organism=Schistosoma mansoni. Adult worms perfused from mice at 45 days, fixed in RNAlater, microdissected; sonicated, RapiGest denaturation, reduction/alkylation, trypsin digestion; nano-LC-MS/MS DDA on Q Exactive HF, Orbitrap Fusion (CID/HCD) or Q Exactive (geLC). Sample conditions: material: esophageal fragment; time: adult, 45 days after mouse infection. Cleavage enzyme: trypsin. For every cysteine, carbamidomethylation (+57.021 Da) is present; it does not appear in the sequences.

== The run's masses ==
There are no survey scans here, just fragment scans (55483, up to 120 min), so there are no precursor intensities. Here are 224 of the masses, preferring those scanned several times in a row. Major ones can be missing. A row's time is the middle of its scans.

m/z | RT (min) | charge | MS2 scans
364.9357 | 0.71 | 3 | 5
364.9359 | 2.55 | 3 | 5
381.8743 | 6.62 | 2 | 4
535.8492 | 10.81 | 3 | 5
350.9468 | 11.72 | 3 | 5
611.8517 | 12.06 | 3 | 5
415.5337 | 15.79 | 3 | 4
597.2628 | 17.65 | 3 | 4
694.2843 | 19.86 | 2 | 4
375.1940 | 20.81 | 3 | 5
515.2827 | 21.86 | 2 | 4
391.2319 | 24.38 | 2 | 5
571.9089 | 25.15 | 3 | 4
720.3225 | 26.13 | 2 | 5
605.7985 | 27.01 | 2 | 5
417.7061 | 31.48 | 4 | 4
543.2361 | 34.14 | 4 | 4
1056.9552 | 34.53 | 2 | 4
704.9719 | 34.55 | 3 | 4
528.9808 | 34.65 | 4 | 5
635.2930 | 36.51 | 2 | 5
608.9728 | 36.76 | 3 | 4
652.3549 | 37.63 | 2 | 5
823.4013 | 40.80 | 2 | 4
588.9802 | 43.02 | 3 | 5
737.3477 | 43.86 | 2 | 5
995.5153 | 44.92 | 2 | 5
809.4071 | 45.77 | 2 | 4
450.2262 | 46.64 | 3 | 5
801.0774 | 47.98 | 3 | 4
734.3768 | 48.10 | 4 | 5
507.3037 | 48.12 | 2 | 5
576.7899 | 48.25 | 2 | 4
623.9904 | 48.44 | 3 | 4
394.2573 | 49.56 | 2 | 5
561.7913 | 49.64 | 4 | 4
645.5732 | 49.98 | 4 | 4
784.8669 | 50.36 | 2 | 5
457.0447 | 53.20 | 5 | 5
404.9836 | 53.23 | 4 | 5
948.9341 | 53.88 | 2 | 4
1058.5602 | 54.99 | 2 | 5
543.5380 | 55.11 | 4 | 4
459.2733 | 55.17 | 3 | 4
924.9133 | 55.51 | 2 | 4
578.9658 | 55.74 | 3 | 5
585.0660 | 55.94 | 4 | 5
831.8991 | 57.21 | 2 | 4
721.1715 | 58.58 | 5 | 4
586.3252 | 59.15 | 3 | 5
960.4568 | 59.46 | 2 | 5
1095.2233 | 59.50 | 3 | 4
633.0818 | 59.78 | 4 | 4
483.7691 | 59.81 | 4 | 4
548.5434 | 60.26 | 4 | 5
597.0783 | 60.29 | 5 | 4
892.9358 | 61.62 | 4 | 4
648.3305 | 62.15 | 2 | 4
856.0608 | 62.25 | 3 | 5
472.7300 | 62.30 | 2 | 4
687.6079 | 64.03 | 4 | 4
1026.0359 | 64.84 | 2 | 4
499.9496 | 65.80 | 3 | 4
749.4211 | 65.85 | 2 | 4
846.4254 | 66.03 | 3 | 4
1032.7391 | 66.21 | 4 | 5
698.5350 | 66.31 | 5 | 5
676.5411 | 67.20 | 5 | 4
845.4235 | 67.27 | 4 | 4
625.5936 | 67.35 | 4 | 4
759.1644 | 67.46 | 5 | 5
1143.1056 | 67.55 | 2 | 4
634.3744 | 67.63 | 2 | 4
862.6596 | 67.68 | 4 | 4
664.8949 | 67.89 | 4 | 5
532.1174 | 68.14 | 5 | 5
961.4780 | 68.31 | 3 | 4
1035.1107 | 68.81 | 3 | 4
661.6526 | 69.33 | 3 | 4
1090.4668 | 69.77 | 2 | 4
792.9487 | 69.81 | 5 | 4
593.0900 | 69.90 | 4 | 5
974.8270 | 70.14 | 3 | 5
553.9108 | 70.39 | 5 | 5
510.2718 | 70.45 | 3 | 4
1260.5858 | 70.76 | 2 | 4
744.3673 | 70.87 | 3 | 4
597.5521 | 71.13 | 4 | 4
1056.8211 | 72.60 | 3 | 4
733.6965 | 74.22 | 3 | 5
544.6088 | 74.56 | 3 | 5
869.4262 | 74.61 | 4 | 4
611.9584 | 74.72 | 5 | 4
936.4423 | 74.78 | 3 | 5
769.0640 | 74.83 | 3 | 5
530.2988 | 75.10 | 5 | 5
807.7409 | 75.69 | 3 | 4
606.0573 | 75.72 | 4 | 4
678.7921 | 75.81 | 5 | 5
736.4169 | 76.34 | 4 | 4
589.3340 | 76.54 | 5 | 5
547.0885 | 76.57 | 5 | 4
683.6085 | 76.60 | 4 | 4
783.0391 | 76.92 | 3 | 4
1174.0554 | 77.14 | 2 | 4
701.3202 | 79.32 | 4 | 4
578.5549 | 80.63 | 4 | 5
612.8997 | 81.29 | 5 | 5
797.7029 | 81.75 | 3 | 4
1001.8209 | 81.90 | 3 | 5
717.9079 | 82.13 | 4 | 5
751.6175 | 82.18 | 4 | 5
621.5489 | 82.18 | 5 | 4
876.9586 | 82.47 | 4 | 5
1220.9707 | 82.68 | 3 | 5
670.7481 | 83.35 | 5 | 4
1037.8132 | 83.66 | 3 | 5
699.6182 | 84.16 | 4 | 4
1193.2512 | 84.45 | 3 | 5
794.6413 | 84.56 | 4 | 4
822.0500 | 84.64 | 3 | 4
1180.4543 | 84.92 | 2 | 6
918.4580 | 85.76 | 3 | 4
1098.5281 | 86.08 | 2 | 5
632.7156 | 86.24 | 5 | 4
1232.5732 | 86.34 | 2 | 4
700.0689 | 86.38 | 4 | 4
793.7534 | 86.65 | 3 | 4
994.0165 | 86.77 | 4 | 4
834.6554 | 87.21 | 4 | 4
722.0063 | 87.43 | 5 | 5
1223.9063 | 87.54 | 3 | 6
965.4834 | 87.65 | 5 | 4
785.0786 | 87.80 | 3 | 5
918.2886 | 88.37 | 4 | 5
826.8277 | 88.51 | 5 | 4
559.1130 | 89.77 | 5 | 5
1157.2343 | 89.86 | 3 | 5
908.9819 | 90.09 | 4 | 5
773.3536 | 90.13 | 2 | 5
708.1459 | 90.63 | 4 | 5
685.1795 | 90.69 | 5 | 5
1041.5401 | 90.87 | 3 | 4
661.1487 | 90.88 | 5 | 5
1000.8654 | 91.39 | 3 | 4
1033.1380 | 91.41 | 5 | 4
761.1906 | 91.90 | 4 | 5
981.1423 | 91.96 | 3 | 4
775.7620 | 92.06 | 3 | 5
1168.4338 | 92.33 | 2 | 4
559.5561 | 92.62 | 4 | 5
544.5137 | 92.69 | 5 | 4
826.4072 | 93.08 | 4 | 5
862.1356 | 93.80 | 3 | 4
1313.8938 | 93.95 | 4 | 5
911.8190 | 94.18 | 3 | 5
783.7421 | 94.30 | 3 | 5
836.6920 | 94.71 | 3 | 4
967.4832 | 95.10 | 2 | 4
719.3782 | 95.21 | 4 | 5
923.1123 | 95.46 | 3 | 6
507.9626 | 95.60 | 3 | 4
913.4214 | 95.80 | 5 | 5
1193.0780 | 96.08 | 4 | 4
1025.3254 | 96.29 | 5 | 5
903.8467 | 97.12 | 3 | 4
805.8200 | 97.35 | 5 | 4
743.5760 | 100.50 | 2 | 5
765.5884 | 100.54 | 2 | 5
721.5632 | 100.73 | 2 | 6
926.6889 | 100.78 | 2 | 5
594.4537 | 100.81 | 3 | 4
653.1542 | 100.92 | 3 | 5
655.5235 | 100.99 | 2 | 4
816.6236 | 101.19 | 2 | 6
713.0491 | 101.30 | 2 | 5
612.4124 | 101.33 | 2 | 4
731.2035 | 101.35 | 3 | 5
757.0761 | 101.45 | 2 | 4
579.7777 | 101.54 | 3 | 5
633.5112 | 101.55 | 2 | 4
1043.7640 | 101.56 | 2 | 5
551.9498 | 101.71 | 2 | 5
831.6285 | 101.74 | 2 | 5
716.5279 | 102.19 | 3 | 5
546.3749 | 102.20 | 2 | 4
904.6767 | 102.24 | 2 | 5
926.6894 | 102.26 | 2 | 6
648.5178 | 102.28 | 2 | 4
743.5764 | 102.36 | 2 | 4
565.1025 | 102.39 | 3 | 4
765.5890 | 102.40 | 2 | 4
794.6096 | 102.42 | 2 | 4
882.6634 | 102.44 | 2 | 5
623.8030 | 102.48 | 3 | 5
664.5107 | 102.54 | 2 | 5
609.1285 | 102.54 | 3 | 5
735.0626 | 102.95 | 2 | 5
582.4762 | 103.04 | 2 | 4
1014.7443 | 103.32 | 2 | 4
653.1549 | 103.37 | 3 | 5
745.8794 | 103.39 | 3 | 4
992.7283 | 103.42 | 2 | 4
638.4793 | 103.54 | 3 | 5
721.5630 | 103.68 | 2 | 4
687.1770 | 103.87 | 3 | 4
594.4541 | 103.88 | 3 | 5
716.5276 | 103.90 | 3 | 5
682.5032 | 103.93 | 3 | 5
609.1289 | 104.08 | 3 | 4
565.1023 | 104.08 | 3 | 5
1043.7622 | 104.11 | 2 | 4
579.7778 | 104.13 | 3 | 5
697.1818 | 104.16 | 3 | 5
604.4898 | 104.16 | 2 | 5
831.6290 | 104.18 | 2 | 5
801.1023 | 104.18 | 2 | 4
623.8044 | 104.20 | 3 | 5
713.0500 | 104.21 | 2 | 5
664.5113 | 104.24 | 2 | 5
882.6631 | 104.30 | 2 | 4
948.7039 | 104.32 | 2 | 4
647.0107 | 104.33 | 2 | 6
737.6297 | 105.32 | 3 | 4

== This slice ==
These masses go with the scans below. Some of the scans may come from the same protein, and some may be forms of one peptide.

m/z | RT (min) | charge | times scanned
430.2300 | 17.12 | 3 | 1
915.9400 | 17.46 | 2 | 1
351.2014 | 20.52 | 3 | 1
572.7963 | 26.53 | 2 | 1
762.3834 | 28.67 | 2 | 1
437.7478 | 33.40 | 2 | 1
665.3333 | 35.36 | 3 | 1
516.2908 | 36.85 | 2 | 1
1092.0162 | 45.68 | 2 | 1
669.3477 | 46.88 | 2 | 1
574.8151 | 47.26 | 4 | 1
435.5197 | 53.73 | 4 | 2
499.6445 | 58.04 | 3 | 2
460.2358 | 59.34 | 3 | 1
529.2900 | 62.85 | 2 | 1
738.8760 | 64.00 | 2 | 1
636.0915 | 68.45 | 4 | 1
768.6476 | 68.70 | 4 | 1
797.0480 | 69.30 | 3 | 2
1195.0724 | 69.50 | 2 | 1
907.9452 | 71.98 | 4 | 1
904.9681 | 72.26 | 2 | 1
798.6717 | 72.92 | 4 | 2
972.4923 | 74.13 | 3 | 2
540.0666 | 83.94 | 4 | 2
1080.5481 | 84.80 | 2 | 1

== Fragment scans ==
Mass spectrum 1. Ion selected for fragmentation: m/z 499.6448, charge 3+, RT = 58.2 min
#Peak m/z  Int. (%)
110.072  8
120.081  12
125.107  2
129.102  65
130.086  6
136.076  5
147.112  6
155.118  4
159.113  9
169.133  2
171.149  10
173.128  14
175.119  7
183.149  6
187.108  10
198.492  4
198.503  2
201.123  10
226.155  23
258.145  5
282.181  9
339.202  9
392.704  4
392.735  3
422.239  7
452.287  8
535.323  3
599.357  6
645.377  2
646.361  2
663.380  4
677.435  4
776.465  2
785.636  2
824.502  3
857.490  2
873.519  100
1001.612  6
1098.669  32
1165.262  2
Best hit: LSVVPKPLQLFQK (0.99)
Protein: Putative microtubule-associated protein (A0A3Q0KMF7)
Explained peaks:
* 873.519 = y7
* 129.102 = y1-18
* 1098.669 = y9
* 226.155 = int. PK
* 173.128 = a2
* 120.081 = imm. F
* 187.108 = int. SV
* 201.123 = b2
* 159.113 = int. SV-28
* 282.181 = b3-18
* 339.202 = int. PLQ
* 452.287 = int. PLQL
* 422.239 = y3
* 1001.612 = y8
* 147.112 = y1
* 599.357 = int. PLQLF
* 130.086 = y1-17
* 258.145 = y2-17
* 677.435 = int. PKPLQL
* 663.380 = y5
* 535.323 = y4
* 776.465 = y6
* 646.361 = y5-17

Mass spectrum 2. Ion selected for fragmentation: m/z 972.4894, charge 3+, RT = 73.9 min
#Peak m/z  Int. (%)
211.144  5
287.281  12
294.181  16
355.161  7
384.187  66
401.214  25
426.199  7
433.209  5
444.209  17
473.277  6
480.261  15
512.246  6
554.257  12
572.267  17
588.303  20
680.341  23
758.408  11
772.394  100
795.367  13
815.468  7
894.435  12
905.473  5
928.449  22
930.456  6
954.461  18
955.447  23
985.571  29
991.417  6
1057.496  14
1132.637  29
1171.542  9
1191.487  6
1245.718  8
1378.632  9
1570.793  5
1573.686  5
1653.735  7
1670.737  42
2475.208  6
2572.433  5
Best hit: VKPIYVDVAFLPGSGNSNYVDAEWFK (0.90)
Protein: Putative microtubule-associated protein (A0A3Q0KMF7)
Explained peaks:
* 1670.737 = y15
* 985.571 = b9
* 1132.637 = b10
* 680.341 = y5
* 588.303 = int. PIYVD
* 294.181 = y2
* 480.261 = y3
* 1057.496 = y8
* 795.367 = y6
* 894.435 = y7
* 1171.542 = y9
* 1245.718 = b11
* 815.468 = b7
* 473.277 = int. PIYV
* 211.144 = b2-17
* 1573.686 = y14
* 433.209 = int. DVAF

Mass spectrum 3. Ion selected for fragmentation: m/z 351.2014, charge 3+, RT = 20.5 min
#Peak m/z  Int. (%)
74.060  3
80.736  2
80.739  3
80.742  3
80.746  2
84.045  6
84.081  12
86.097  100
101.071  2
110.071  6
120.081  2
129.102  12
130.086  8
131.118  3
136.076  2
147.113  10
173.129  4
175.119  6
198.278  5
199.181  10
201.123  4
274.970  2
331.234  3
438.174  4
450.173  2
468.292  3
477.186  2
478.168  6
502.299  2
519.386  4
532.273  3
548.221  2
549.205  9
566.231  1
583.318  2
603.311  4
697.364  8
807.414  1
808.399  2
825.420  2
Best hit: IIQNDHALK (0.99)
Protein: Uncharacterized protein (A0A5K4F4Q6)
Explained peaks:
* 86.097 = imm. L/I
* 129.102 = y1-18
* 84.081 = imm. K-17
* 199.181 = a2
* 147.113 = y1
* 130.086 = y1-17
* 697.364 = y6
* 84.045 = imm. Q-17
* 110.071 = imm. H
* 438.174 = int. NDHA
* 468.292 = y4
* 331.234 = y3
* 74.060 = y1^2
* 101.071 = imm. Q
* 825.420 = y7
* 583.318 = y5
* 808.399 = y7-17
* 807.414 = y7-18

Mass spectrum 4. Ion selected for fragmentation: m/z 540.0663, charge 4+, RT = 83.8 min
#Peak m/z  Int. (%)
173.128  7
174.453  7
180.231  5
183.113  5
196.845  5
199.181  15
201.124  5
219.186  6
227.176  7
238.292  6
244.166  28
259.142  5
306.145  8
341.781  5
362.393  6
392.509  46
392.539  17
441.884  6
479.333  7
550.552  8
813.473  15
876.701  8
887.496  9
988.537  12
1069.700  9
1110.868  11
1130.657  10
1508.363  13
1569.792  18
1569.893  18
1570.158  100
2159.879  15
Best hit: ILSSLDALITGFIYLRHPK (0.60); or anything else (0.40)
Protein: Putative microtubule-associated protein (A0A3Q0KMF7), if the peptide is right
Explained peaks:
* 244.166 = y2
* 199.181 = a2
* 813.473 = b8
* 1130.657 = y9
* 227.176 = b2

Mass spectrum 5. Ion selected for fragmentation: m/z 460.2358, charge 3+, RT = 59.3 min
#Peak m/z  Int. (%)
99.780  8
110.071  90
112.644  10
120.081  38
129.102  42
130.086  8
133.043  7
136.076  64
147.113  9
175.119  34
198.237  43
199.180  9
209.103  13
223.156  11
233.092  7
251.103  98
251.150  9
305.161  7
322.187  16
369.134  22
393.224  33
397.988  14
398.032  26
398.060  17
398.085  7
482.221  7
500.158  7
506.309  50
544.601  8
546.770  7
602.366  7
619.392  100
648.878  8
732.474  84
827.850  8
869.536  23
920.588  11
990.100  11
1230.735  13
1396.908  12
Best hit: DYCAHLLLAFR (0.99)
Protein: NADH dehydrogenase [ubiquinone] 1 beta subcomplex subunit 7 (G4LVB0)
Explained peaks:
* 619.392 = y5
* 251.103 = a2
* 110.071 = imm. H
* 732.474 = y6
* 136.076 = imm. Y
* 506.309 = y4
* 120.081 = imm. F
* 175.119 = y1
* 393.224 = y3
* 869.536 = y7
* 369.134 = int. CAH
* 322.187 = y2
* 209.103 = int. AH
* 223.156 = int. HL-28
* 251.150 = int. HL
* 133.043 = imm. C(cam)
* 602.366 = y5-17
* 305.161 = y2-17
* 482.221 = int. CAHL

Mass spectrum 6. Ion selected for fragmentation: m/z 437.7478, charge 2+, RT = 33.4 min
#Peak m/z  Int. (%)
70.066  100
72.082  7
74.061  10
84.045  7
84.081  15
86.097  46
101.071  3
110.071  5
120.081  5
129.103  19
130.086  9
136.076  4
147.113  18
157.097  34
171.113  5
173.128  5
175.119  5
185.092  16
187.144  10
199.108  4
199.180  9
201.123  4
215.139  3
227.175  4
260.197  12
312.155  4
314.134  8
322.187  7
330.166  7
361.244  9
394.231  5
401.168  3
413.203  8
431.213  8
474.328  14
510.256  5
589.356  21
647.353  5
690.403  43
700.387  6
Best hit: SPTDLTLK (0.99)
Protein: Putative microtubule-associated protein (A0A3Q0KMF7)
Explained peaks:
* 70.066 = imm. P
* 86.097 = imm. L/I
* 690.403 = y6
* 157.097 = a2
* 589.356 = y5
* 129.103 = y1-18
* 147.113 = y1
* 185.092 = b2
* 84.081 = imm. K-17
* 474.328 = y4
* 260.197 = y2
* 187.144 = int. LT-28
* 74.061 = imm. T
* 130.086 = y1-17
* 361.244 = y3
* 431.213 = int. TDLT
* 314.134 = int. PTD
* 330.166 = int. TDL
* 171.113 = int. PT-28
* 394.231 = y7^2
* 312.155 = int. TDL-18
* 199.108 = int. PT
* 215.139 = int. LT
* 401.168 = b4

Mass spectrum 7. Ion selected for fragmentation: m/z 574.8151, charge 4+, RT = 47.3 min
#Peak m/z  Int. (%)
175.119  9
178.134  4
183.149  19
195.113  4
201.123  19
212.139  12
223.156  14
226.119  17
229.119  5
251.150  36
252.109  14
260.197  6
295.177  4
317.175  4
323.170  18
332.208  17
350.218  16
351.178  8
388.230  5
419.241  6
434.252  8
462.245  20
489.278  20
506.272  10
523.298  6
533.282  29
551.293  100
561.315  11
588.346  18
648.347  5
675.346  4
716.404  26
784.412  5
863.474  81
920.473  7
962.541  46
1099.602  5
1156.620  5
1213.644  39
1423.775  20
Best hit: HLVSNPPQPIGGHVFQVTVNR (0.99)
Protein: Putative microtubule-associated protein (A0A3Q0KMF7)
Explained peaks:
* 551.293 = b5
* 863.474 = y7
* 962.541 = y8
* 1213.644 = y11
* 251.150 = b2
* 533.282 = b5-18
* 716.404 = y6
* 1423.775 = y13
* 489.278 = y4
* 462.245 = int. PIGGH
* 201.123 = int. VT
* 588.346 = y5
* 323.170 = int. PPQ
* 332.208 = b3-18
* 226.119 = int. PQ
* 350.218 = b3
* 223.156 = a2
* 252.109 = int. GGH
* 561.315 = int. PIGGHV
* 175.119 = y1
* 351.178 = int. GGHV
* 419.241 = b4-18
* 523.298 = a5
* 648.347 = b6
* 388.230 = y3
* 1156.620 = y10
* 1099.602 = y9
* 195.113 = int. PP

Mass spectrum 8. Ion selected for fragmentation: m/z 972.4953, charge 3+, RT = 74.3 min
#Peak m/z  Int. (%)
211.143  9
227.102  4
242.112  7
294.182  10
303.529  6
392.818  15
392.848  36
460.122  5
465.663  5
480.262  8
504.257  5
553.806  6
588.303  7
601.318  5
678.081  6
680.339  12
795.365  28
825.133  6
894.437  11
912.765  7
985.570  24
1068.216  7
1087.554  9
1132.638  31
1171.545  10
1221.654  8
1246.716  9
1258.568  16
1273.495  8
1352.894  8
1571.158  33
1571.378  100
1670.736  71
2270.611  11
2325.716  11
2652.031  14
The same precursor as scan 2 and at about the same time. The peaks in common include that scan's b10, y2, y3, y5, y6, y7, y9 and y15.
Best hit: VKPIYVDVAFLPGSGNSNYVDAEWFK (0.90)
Protein: Putative microtubule-associated protein (A0A3Q0KMF7)
Explained peaks:
* 1670.736 = y15
* 1132.638 = b10
* 795.365 = y6
* 985.570 = b9
* 1258.568 = y10
* 680.339 = y5
* 894.437 = y7
* 294.182 = y2
* 1171.545 = y9
* 211.143 = b2-17
* 480.262 = y3
* 242.112 = int. PGS
* 588.303 = int. PIYVD

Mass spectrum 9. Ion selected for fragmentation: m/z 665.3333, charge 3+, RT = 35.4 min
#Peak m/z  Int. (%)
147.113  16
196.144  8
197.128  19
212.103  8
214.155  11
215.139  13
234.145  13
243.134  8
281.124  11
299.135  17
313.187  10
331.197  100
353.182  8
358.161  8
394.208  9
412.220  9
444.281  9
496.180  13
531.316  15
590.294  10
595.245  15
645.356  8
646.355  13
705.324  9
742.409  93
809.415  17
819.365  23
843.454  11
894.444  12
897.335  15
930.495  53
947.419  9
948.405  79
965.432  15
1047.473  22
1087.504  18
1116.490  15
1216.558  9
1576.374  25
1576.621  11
Best hit: QLEVHDNEVSTPNSLPSK (0.99)
Protein: Putative microtubule-associated protein (A0A3Q0KMF7)
Explained peaks:
* 331.197 = y3
* 742.409 = y7
* 948.405 = b8-17
* 930.495 = y9
* 819.365 = b7-17
* 1047.473 = b9-17
* 299.135 = int. PNS
* 147.113 = y1
* 965.432 = b8
* 531.316 = y5
* 215.139 = int. LE-28
* 496.180 = int. HDNE
* 234.145 = y2
* 214.155 = a2
* 843.454 = y8
* 281.124 = int. PNS-18
* 313.187 = y3-18
* 590.294 = b5-17
* 444.281 = y4
* 705.324 = b6-17
* 412.220 = int. PNSL
* 947.419 = b8-18
* 212.103 = int. PN
* 353.182 = b3-18
* 243.134 = int. LE
* 645.356 = y6

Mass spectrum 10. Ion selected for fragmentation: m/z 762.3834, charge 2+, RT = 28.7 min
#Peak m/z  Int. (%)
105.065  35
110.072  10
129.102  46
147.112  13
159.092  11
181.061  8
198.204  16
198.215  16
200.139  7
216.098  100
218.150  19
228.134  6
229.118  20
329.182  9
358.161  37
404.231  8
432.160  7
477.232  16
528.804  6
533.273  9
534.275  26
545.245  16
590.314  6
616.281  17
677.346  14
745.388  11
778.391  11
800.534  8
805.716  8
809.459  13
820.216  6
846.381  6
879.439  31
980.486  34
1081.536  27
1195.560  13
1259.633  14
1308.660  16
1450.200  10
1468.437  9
Best hit: SQLNTTTTSLNESK (0.99)
Protein: Pre-mRNA-splicing factor RBM22 (A0A3Q0KDH1)
Explained peaks:
* 216.098 = b2
* 129.102 = y1-18
* 980.486 = y9
* 879.439 = y8
* 1081.536 = y10
* 477.232 = y4
* 1308.660 = y12
* 677.346 = y6
* 147.112 = y1
* 778.391 = y7
* 329.182 = b3
* 200.139 = int. LN-28
* 590.314 = y5
* 228.134 = int. LN

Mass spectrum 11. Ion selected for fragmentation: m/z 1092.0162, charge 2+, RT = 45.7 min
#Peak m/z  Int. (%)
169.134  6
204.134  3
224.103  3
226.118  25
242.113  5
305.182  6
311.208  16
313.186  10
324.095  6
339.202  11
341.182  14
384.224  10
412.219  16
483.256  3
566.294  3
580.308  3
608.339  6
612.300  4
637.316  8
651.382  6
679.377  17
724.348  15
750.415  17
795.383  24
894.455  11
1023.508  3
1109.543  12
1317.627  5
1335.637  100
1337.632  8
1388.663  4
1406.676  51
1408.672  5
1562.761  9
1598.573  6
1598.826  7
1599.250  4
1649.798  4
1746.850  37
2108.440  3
Best hit: none found

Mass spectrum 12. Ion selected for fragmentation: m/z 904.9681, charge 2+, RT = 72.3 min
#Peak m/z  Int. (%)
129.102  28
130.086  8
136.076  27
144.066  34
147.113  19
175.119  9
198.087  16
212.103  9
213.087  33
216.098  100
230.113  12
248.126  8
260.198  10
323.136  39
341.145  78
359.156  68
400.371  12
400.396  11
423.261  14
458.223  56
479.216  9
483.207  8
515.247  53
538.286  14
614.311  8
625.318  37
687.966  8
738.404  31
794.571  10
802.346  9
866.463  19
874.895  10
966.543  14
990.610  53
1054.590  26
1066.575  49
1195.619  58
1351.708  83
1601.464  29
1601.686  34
Best hit: (+42.01)-TSQVGVETVQLSDYLK (0.99)
Protein: Desmoplakin SH3 domain-containing protein (A0A5K4F354)
Explained peaks:
* 216.098 = int. SQ
* 1351.708 = y12
* 341.145 = b3-18
* 359.156 = b3
* 1195.619 = y10
* 458.223 = b4
* 515.247 = b5
* 1066.575 = y9
* 625.318 = y5
* 144.066 = b1
* 213.087 = b2-18
* 738.404 = y6
* 129.102 = y1-18
* 136.076 = imm. Y
* 147.113 = y1
* 866.463 = y7
* 198.087 = int. SQ-18
* 423.261 = y3
* 538.286 = y4
* 260.198 = y2
* 479.216 = int. LSDY
* 614.311 = b6
* 130.086 = y1-17

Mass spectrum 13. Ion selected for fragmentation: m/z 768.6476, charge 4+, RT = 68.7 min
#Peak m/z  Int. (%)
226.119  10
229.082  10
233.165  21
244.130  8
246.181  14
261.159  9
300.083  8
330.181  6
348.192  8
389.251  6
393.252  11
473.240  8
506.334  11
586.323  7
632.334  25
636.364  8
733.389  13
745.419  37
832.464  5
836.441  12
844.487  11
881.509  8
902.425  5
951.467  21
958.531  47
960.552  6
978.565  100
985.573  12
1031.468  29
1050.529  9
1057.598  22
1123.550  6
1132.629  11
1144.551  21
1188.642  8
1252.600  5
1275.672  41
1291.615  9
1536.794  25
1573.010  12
Against scan 8, this peptide measures about 156.10 Da heavier. Recurring here: scan 8's b9 and b10. Moved by the same mass: that scan's y3 to 636.364 (y4 here), y5 to 836.441 (y6 here), y6 to 951.467 (y7 here), y7 to 1050.529 (y8 here).
Best hit: VKPIYVDVAFLPGSGNSNYVDAEWFKR (0.60); or anything else (0.40)
Protein: Putative microtubule-associated protein (A0A3Q0KMF7), if the peptide is right
Explained peaks:
* 951.467 = y7
* 836.441 = y6
* 985.573 = b9
* 1132.629 = b10
* 1050.529 = y8
* 636.364 = y4
Probably co-isolated: FISMVNVLGADTLR (2+), giving b2 261.159, b3 348.192, y3 389.251, y6 632.334, y7 745.419, y8 844.487, y9 958.531, y10 1057.598, y11 1188.642, y12 1275.672

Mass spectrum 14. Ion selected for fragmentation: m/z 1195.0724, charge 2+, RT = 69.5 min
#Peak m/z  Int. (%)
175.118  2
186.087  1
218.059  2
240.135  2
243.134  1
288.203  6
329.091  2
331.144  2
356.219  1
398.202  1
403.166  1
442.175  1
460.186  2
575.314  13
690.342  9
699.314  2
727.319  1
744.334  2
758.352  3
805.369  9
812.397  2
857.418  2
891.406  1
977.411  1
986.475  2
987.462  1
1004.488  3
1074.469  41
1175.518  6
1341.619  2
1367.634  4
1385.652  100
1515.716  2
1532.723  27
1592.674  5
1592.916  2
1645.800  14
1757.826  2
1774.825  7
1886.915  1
Best hit: VGQGCLELFPLTPGDDDSAELR (0.99)
Protein: Putative microtubule-associated protein (A0A3Q0KMF7)
Explained peaks:
* 1385.652 = y13
* 1074.469 = y10
* 1532.723 = y14
* 1645.800 = y15
* 575.314 = y5
* 805.369 = y7
* 690.342 = y6
* 288.203 = y2
* 1175.518 = y11
* 1367.634 = y13-18
* 1004.488 = b9
* 758.352 = y14-17^2
* 857.418 = b8
* 175.118 = y1
* 1757.826 = y16-17
* 218.059 = int. GC
* 986.475 = b9-18
* 744.334 = b7
* 331.144 = int. GCL
* 460.186 = int. GCLE
* 356.219 = int. LEL
* 243.134 = int. LE
* 977.411 = y9
* 987.462 = b9-17
* 403.166 = int. CLE
* 186.087 = int. GQ

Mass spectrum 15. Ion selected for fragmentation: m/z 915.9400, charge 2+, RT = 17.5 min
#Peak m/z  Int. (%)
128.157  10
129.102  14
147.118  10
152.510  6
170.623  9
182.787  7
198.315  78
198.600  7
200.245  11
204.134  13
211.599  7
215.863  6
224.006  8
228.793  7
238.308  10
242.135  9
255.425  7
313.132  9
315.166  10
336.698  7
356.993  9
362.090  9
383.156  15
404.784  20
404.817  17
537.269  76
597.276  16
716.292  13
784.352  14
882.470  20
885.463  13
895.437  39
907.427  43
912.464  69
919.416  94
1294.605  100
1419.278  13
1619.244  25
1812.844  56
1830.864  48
Best hit: none found

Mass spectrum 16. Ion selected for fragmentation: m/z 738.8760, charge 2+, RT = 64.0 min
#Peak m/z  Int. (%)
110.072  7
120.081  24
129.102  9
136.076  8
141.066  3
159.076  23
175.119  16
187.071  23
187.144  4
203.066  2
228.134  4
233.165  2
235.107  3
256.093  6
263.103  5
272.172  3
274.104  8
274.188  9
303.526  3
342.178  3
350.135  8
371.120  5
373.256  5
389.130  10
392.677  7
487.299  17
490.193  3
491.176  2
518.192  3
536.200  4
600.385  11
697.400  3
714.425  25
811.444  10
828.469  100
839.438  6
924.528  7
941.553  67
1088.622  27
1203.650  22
Best hit: DASDFINNLNVVR (0.99)
Protein: Lipase maturation factor (A0A3Q0KDM3)
Explained peaks:
* 828.469 = y7
* 941.553 = y8
* 1088.622 = y9
* 714.425 = y6
* 120.081 = imm. F
* 187.071 = b2
* 159.076 = a2
* 1203.650 = y10
* 487.299 = y4
* 175.119 = y1
* 600.385 = y5
* 389.130 = b4
* 811.444 = y7-17
* 274.188 = y2
* 274.104 = b3
* 350.135 = int. SDF
* 924.528 = y8-17
* 256.093 = b3-18
* 373.256 = y3
* 263.103 = int. DF
* 371.120 = b4-18
* 536.200 = b5
* 228.134 = int. IN
* 697.400 = y6-17
* 342.178 = int. INN
* 235.107 = int. DF-28
* 518.192 = b5-18
* 203.066 = int. SD

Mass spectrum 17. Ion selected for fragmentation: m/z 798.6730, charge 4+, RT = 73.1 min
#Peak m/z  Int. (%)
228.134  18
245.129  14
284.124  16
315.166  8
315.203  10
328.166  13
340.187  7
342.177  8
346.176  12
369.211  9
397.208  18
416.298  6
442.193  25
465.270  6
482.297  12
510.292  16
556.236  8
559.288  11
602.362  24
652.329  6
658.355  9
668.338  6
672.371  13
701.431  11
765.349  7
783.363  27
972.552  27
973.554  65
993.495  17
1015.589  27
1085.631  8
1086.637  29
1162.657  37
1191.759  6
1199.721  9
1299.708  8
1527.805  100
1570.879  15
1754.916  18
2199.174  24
Best hit: INNPTQDPLPFTVNLPMHFSNLVGEIKR (0.90)
Protein: Putative microtubule-associated protein (A0A3Q0KMF7)
Explained peaks:
* 1527.805 = y13
* 1162.657 = y10
* 1015.589 = y9
* 783.363 = b7
* 442.193 = int. PTQD
* 2199.174 = y19
* 602.362 = y5
* 228.134 = b2
* 993.495 = b9
* 245.129 = int. PF
* 328.166 = int. PFT-18
* 672.371 = int. PFTVNL
* 346.176 = int. PFT
* 701.431 = y6
* 559.288 = int. PFTVN
* 315.166 = int. TVN
* 1299.708 = y11
* 342.177 = b3
* 765.349 = b7-18
* 652.329 = int. PTQDPL
* 668.338 = b6
* 416.298 = y3

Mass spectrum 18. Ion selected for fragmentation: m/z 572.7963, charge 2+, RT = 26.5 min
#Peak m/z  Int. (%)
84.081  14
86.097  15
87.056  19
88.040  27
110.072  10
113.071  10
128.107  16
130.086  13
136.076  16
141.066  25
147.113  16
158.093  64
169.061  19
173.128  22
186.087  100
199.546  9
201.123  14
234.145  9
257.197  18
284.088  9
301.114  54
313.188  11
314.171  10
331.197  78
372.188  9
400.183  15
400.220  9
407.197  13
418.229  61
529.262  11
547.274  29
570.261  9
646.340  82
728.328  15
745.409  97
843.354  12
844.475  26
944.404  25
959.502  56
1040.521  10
Best hit: NADVVVESPSK (0.99)
Protein: Putative microtubule-associated protein (A0A3Q0KMF7)
Explained peaks:
* 186.087 = b2
* 745.409 = y7
* 646.340 = y6
* 331.197 = y3
* 158.093 = a2
* 418.229 = y4
* 959.502 = y9
* 301.114 = b3
* 547.274 = y5
* 88.040 = imm. D
* 844.475 = y8
* 169.061 = b2-17
* 87.056 = a1
* 147.113 = y1
* 400.183 = b4
* 84.081 = imm. K-17
* 130.086 = y1-17
* 529.262 = y5-18
* 313.188 = y3-18
* 314.171 = y3-17
* 234.145 = y2
* 284.088 = b3-17
* 372.188 = a4
* 400.220 = y4-18
Probably co-isolated: VTTDSAYMEK (2+), giving b2 201.123, y3 407.197, y4 570.261, y6 728.328, y7 843.354, y8 944.404

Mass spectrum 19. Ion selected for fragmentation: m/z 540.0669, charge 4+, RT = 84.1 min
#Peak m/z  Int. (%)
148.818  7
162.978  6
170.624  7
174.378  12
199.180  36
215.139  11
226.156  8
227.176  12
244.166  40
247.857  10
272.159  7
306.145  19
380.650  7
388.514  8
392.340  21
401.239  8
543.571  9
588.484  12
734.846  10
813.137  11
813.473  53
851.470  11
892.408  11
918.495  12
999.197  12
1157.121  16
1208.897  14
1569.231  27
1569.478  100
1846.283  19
Best hit: ILSSLDALITGFIYLRHPK (0.60); or anything else (0.40)
Protein: Putative microtubule-associated protein (A0A3Q0KMF7), if the peptide is right
Explained peaks:
* 813.473 = b8
* 244.166 = y2
* 199.180 = a2
* 306.145 = int. TGF
* 227.176 = b2
* 401.239 = b4
* 226.156 = y2-18
* 272.159 = int. ITG

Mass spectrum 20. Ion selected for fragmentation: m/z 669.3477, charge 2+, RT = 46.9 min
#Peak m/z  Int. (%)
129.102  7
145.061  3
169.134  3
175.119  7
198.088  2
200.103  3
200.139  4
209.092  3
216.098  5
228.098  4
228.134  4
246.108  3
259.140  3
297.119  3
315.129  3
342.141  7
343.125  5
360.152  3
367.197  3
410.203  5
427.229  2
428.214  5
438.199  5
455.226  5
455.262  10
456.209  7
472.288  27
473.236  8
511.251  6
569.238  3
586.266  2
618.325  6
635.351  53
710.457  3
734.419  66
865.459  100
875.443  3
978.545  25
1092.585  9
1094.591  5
Best hit: SGTNLMVYPVTR (0.99)
Protein: Putative microtubule-associated protein (A0A3Q0KMF7)
Explained peaks:
* 865.459 = y7
* 734.419 = y6
* 635.351 = y5
* 472.288 = y4
* 978.545 = y8
* 455.262 = y4-17
* 1092.585 = y9
* 473.236 = b5
* 175.119 = y1
* 342.141 = b4-18
* 456.209 = b5-17
* 618.325 = y5-17
* 343.125 = b4-17
* 455.226 = b5-18
* 216.098 = int. TN
* 228.098 = b3-18
* 200.139 = int. NL-28
* 228.134 = int. NL
* 360.152 = b4
* 246.108 = b3
* 259.140 = y2-17
* 145.061 = b2
* 198.088 = int. TN-18
* 586.266 = b6-18

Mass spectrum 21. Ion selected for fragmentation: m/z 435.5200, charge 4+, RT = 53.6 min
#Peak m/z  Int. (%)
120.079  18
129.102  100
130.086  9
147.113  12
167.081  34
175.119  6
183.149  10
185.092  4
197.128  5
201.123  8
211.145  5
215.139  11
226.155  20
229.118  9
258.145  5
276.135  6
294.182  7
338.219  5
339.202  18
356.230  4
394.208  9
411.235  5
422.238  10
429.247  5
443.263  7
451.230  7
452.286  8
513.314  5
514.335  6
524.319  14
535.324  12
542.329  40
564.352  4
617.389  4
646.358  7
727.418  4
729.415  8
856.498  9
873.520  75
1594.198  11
Against scan 1, the neutral mass is about 242.14 Da heavier. Recurring here: that scan's y1, y3, y4 and y7. Shifted by that mass: that scan's b2 to 443.263 (b5 here).
Best hit: GGKLSVVPKPLQLFQK (0.90)
Protein: Putative microtubule-associated protein (A0A3Q0KMF7)
Explained peaks:
* 129.102 = y1-18
* 873.520 = y7
* 542.329 = b6
* 226.155 = int. PK
* 339.202 = b4-17
* 120.079 = imm. F
* 524.319 = b6-18
* 147.113 = y1
* 535.324 = y4
* 183.149 = int. PL-28
* 422.238 = y3
* 130.086 = y1-17
* 856.498 = y7-17
* 201.123 = int. LS
* 452.286 = int. PLQL
* 443.263 = b5
* 646.358 = y5-17
* 514.335 = a6
* 276.135 = int. FQ
* 338.219 = b4-18
* 211.145 = int. PL
* 258.145 = y2-17
* 197.128 = int. VP
* 356.230 = b4
* 564.352 = int. PKPLQ
* 727.418 = int. PLQLFQ

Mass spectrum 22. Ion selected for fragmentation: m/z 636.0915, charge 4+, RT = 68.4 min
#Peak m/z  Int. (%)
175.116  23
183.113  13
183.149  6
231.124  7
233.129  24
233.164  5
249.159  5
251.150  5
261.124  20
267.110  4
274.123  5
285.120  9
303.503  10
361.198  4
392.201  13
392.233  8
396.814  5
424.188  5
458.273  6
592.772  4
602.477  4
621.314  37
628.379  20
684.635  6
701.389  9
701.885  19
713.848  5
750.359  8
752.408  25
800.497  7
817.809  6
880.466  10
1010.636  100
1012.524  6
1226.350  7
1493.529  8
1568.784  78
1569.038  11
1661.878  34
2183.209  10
Best hit: (-17.03)-QVYKHLQPYYIINSYGLFRR (0.90)
Protein: Lipase maturation factor (A0A3Q0KDM3)
Explained peaks:
* 621.314 = b5-18
* 1661.878 = y13
* 752.408 = b6
* 175.116 = y1
* 183.113 = a2
* 880.466 = b7
* 701.389 = y11^2
* 1012.524 = y8
* 424.188 = int. PYY

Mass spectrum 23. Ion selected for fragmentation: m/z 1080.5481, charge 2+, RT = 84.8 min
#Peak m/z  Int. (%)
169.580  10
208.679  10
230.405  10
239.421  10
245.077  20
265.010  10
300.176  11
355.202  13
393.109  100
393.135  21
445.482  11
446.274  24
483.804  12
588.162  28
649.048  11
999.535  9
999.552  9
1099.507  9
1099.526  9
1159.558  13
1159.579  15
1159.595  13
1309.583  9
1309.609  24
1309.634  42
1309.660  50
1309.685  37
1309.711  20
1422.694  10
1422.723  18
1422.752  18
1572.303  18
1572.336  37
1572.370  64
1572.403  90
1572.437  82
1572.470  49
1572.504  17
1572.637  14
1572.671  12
Best hit: YNDFVVIPLPYPGSEFFR (0.60); or anything else (0.40)
Protein: Myotubularin-related protein 14 (A0A3Q0KHX5), if the peptide is right
Explained peaks:
* 1309.660 = y11
* 393.135 = b3
* 1422.752 = y12
* 1099.526 = y9

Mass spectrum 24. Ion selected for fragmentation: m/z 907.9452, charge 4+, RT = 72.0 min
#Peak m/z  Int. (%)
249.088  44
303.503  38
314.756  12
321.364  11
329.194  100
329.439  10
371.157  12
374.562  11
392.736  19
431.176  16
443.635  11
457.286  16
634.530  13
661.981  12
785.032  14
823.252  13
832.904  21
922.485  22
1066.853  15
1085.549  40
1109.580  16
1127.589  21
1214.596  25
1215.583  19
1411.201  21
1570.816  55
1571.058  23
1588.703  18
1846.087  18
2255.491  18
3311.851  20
Best hit: M(+15.99)TGVGGRPELILEAASDPTGPWYEYGFNFKPGR (0.60); or anything else (0.40)
Protein: Lipase maturation factor (A0A3Q0KDM3), if the peptide is right
Explained peaks:
* 329.194 = y3
* 249.088 = b2
* 1085.549 = y9
* 1214.596 = y10
* 922.485 = y8
* 1127.589 = b11
* 457.286 = y4
* 1109.580 = b11-18
* 371.157 = int. ASDP

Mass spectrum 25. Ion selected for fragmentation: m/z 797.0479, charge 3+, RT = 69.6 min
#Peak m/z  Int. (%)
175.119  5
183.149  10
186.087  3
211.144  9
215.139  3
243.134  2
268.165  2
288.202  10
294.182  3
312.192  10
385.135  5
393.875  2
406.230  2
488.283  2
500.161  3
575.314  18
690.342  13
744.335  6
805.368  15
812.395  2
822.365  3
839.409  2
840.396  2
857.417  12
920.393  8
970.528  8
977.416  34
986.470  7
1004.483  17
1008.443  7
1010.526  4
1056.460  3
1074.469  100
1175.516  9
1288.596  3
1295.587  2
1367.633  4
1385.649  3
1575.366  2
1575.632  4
The same neutral mass as scan 14, in a different charge state and at about the same time. Shared peaks include scan 14's y2, y5, y6, y7, y9, y10, y11 and y13.
Best hit: VGQGCLELFPLTPGDDDSAELR (0.99)
Protein: Putative microtubule-associated protein (A0A3Q0KMF7)
Explained peaks:
* 1074.469 = y10
* 977.416 = y9
* 575.314 = y5
* 1004.483 = b9
* 805.368 = y7
* 690.342 = y6
* 857.417 = b8
* 183.149 = int. PL-28
* 312.192 = int. PLT
* 288.202 = y2
* 211.144 = int. PL
* 1175.516 = y11
* 920.393 = y8
* 986.470 = b9-18
* 744.335 = b7
* 175.119 = y1
* 385.135 = int. PGDD
* 1367.633 = y13-18
* 500.161 = int. PGDDD
* 1288.596 = y12
* 186.087 = int. GQ
* 294.182 = int. PLT-18
* 1385.649 = y13
* 1056.460 = y10-18
* 215.139 = int. LT
* 839.409 = b8-18
* 488.283 = y4
* 243.134 = int. LE
* 840.396 = b8-17

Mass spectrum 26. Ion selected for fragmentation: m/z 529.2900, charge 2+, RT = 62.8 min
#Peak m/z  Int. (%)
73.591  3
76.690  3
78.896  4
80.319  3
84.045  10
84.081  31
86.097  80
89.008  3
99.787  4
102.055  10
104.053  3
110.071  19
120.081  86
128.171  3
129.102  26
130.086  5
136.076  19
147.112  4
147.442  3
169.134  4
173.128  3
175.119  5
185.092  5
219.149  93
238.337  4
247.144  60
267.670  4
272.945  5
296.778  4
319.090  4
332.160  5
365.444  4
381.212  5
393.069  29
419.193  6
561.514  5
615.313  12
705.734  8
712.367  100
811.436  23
Best hit: FVVPSFSFK (0.99)
Protein: Myotubularin-related protein 14 (A0A3Q0KHX5)
Explained peaks:
* 712.367 = y6
* 219.149 = a2
* 120.081 = imm. F
* 247.144 = b2
* 84.081 = imm. K-17
* 129.102 = y1-18
* 811.436 = y7
* 615.313 = y5
* 419.193 = int. PSFS
* 130.086 = y1-17
* 381.212 = y3
* 185.092 = int. PS
* 332.160 = int. PSF
* 147.112 = y1

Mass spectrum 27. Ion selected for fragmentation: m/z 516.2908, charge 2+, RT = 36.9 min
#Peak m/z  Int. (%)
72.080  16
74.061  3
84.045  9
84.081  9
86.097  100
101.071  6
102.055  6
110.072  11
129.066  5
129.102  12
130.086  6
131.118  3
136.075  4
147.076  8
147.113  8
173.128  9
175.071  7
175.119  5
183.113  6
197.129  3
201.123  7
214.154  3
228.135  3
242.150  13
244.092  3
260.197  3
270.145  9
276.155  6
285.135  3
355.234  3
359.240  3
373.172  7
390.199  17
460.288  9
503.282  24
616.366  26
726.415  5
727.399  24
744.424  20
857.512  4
Best hit: SSIQILNEK (0.99)
Protein: Putative microtubule-associated protein (A0A3Q0KMF7)
Explained peaks:
* 86.097 = imm. L/I
* 616.366 = y5
* 503.282 = y4
* 727.399 = y6-17
* 744.424 = y6
* 390.199 = y3
* 242.150 = int. IQ
* 129.102 = y1-18
* 173.128 = int. SI-28
* 84.081 = imm. K-17
* 270.145 = b3-18
* 84.045 = imm. E-18
* 147.076 = a2
* 147.113 = y1
* 201.123 = int. SI
* 373.172 = y3-17
* 175.071 = b2
* 101.071 = imm. Q
* 276.155 = y2
* 102.055 = imm. E
* 183.113 = int. SI-18
* 130.086 = y1-17
* 726.415 = y6-18
* 857.512 = y7
* 355.234 = int. IQI
* 228.135 = int. LN
* 244.092 = int. NE
* 214.154 = int. IQ-28

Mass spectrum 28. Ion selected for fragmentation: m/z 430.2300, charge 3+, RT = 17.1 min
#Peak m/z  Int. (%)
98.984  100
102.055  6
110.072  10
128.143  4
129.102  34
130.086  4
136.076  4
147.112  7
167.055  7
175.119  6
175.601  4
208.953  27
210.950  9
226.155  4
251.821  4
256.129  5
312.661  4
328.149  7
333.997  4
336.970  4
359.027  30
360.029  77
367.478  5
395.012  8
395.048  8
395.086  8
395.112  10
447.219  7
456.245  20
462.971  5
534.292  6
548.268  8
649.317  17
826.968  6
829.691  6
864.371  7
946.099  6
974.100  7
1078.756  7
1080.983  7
Best hit: KPETIATTNGEK (0.90)
Protein: Putative microtubule-associated protein (A0A3Q0KMF7)
Explained peaks:
* 129.102 = y1-18
* 456.245 = b4
* 649.317 = y6
* 548.268 = y5
* 147.112 = y1
* 447.219 = y4
* 102.055 = imm. E
* 226.155 = b2
* 130.086 = y1-17

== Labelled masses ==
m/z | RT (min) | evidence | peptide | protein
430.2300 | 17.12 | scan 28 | KPETIATTNGEK | Putative microtubule-associated protein (A0A3Q0KMF7)
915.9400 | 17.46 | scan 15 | unlabelled | -
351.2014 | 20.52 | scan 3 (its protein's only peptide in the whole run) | IIQNDHALK | Uncharacterized protein (A0A5K4F4Q6) (rests on one peptide)
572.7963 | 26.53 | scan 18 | NADVVVESPSK | Putative microtubule-associated protein (A0A3Q0KMF7)
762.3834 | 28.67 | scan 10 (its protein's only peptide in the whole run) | SQLNTTTTSLNESK | Pre-mRNA-splicing factor RBM22 (A0A3Q0KDH1) (rests on one peptide)
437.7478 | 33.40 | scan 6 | SPTDLTLK | Putative microtubule-associated protein (A0A3Q0KMF7)
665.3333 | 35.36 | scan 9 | QLEVHDNEVSTPNSLPSK | Putative microtubule-associated protein (A0A3Q0KMF7)
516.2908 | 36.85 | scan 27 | SSIQILNEK | Putative microtubule-associated protein (A0A3Q0KMF7)
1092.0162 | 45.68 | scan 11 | unlabelled | -
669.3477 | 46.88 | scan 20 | SGTNLMVYPVTR | Putative microtubule-associated protein (A0A3Q0KMF7)
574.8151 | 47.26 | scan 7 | HLVSNPPQPIGGHVFQVTVNR | Putative microtubule-associated protein (A0A3Q0KMF7)
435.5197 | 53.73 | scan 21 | GGKLSVVPKPLQLFQK | Putative microtubule-associated protein (A0A3Q0KMF7)
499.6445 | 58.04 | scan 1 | LSVVPKPLQLFQK | Putative microtubule-associated protein (A0A3Q0KMF7)
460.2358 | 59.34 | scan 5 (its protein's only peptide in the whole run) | DYCAHLLLAFR | NADH dehydrogenase [ubiquinone] 1 beta subcomplex subunit 7 (G4LVB0) (rests on one peptide)
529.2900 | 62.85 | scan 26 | FVVPSFSFK | Myotubularin-related protein 14 (A0A3Q0KHX5)
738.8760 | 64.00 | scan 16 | DASDFINNLNVVR | Lipase maturation factor (A0A3Q0KDM3)
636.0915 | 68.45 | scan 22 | (-17.03)-QVYKHLQPYYIINSYGLFRR | Lipase maturation factor (A0A3Q0KDM3)
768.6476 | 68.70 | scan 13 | VKPIYVDVAFLPGSGNSNYVDAEWFKR (uncertain) | Putative microtubule-associated protein (A0A3Q0KMF7), if the peptide is right
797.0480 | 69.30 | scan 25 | VGQGCLELFPLTPGDDDSAELR | Putative microtubule-associated protein (A0A3Q0KMF7)
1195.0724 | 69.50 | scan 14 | VGQGCLELFPLTPGDDDSAELR | Putative microtubule-associated protein (A0A3Q0KMF7)
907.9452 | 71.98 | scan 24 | M(+15.99)TGVGGRPELILEAASDPTGPWYEYGFNFKPGR (uncertain) | Lipase maturation factor (A0A3Q0KDM3), if the peptide is right
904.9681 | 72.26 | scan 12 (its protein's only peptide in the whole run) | (+42.01)-TSQVGVETVQLSDYLK | Desmoplakin SH3 domain-containing protein (A0A5K4F354) (rests on one peptide)
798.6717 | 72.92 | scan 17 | INNPTQDPLPFTVNLPMHFSNLVGEIKR | Putative microtubule-associated protein (A0A3Q0KMF7)
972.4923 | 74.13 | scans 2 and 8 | VKPIYVDVAFLPGSGNSNYVDAEWFK | Putative microtubule-associated protein (A0A3Q0KMF7)
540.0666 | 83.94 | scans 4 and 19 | ILSSLDALITGFIYLRHPK (uncertain) | Putative microtubule-associated protein (A0A3Q0KMF7), if the peptide is right
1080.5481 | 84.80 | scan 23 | YNDFVVIPLPYPGSEFFR (uncertain) | Myotubularin-related protein 14 (A0A3Q0KHX5), if the peptide is right

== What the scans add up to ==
- Scans 1, 2, 6, 7, 8, 9, 14, 17, 18, 20, 21, 25, 27 and 28: 12 peptides of Putative microtubule-associated protein (A0A3Q0KMF7). These scans cover residues 170-190, 242-249, 344-421, 609-637, 765-776, 849-874 and 948-956 of its 975 residues. Scans 4, 13 and 19 may belong here too.
- Scans 16 and 22: 2 peptides of Lipase maturation factor (A0A3Q0KDM3). These scans cover residues 54-66 and 417-436 of its 642 residues. Scan 24 may belong here too.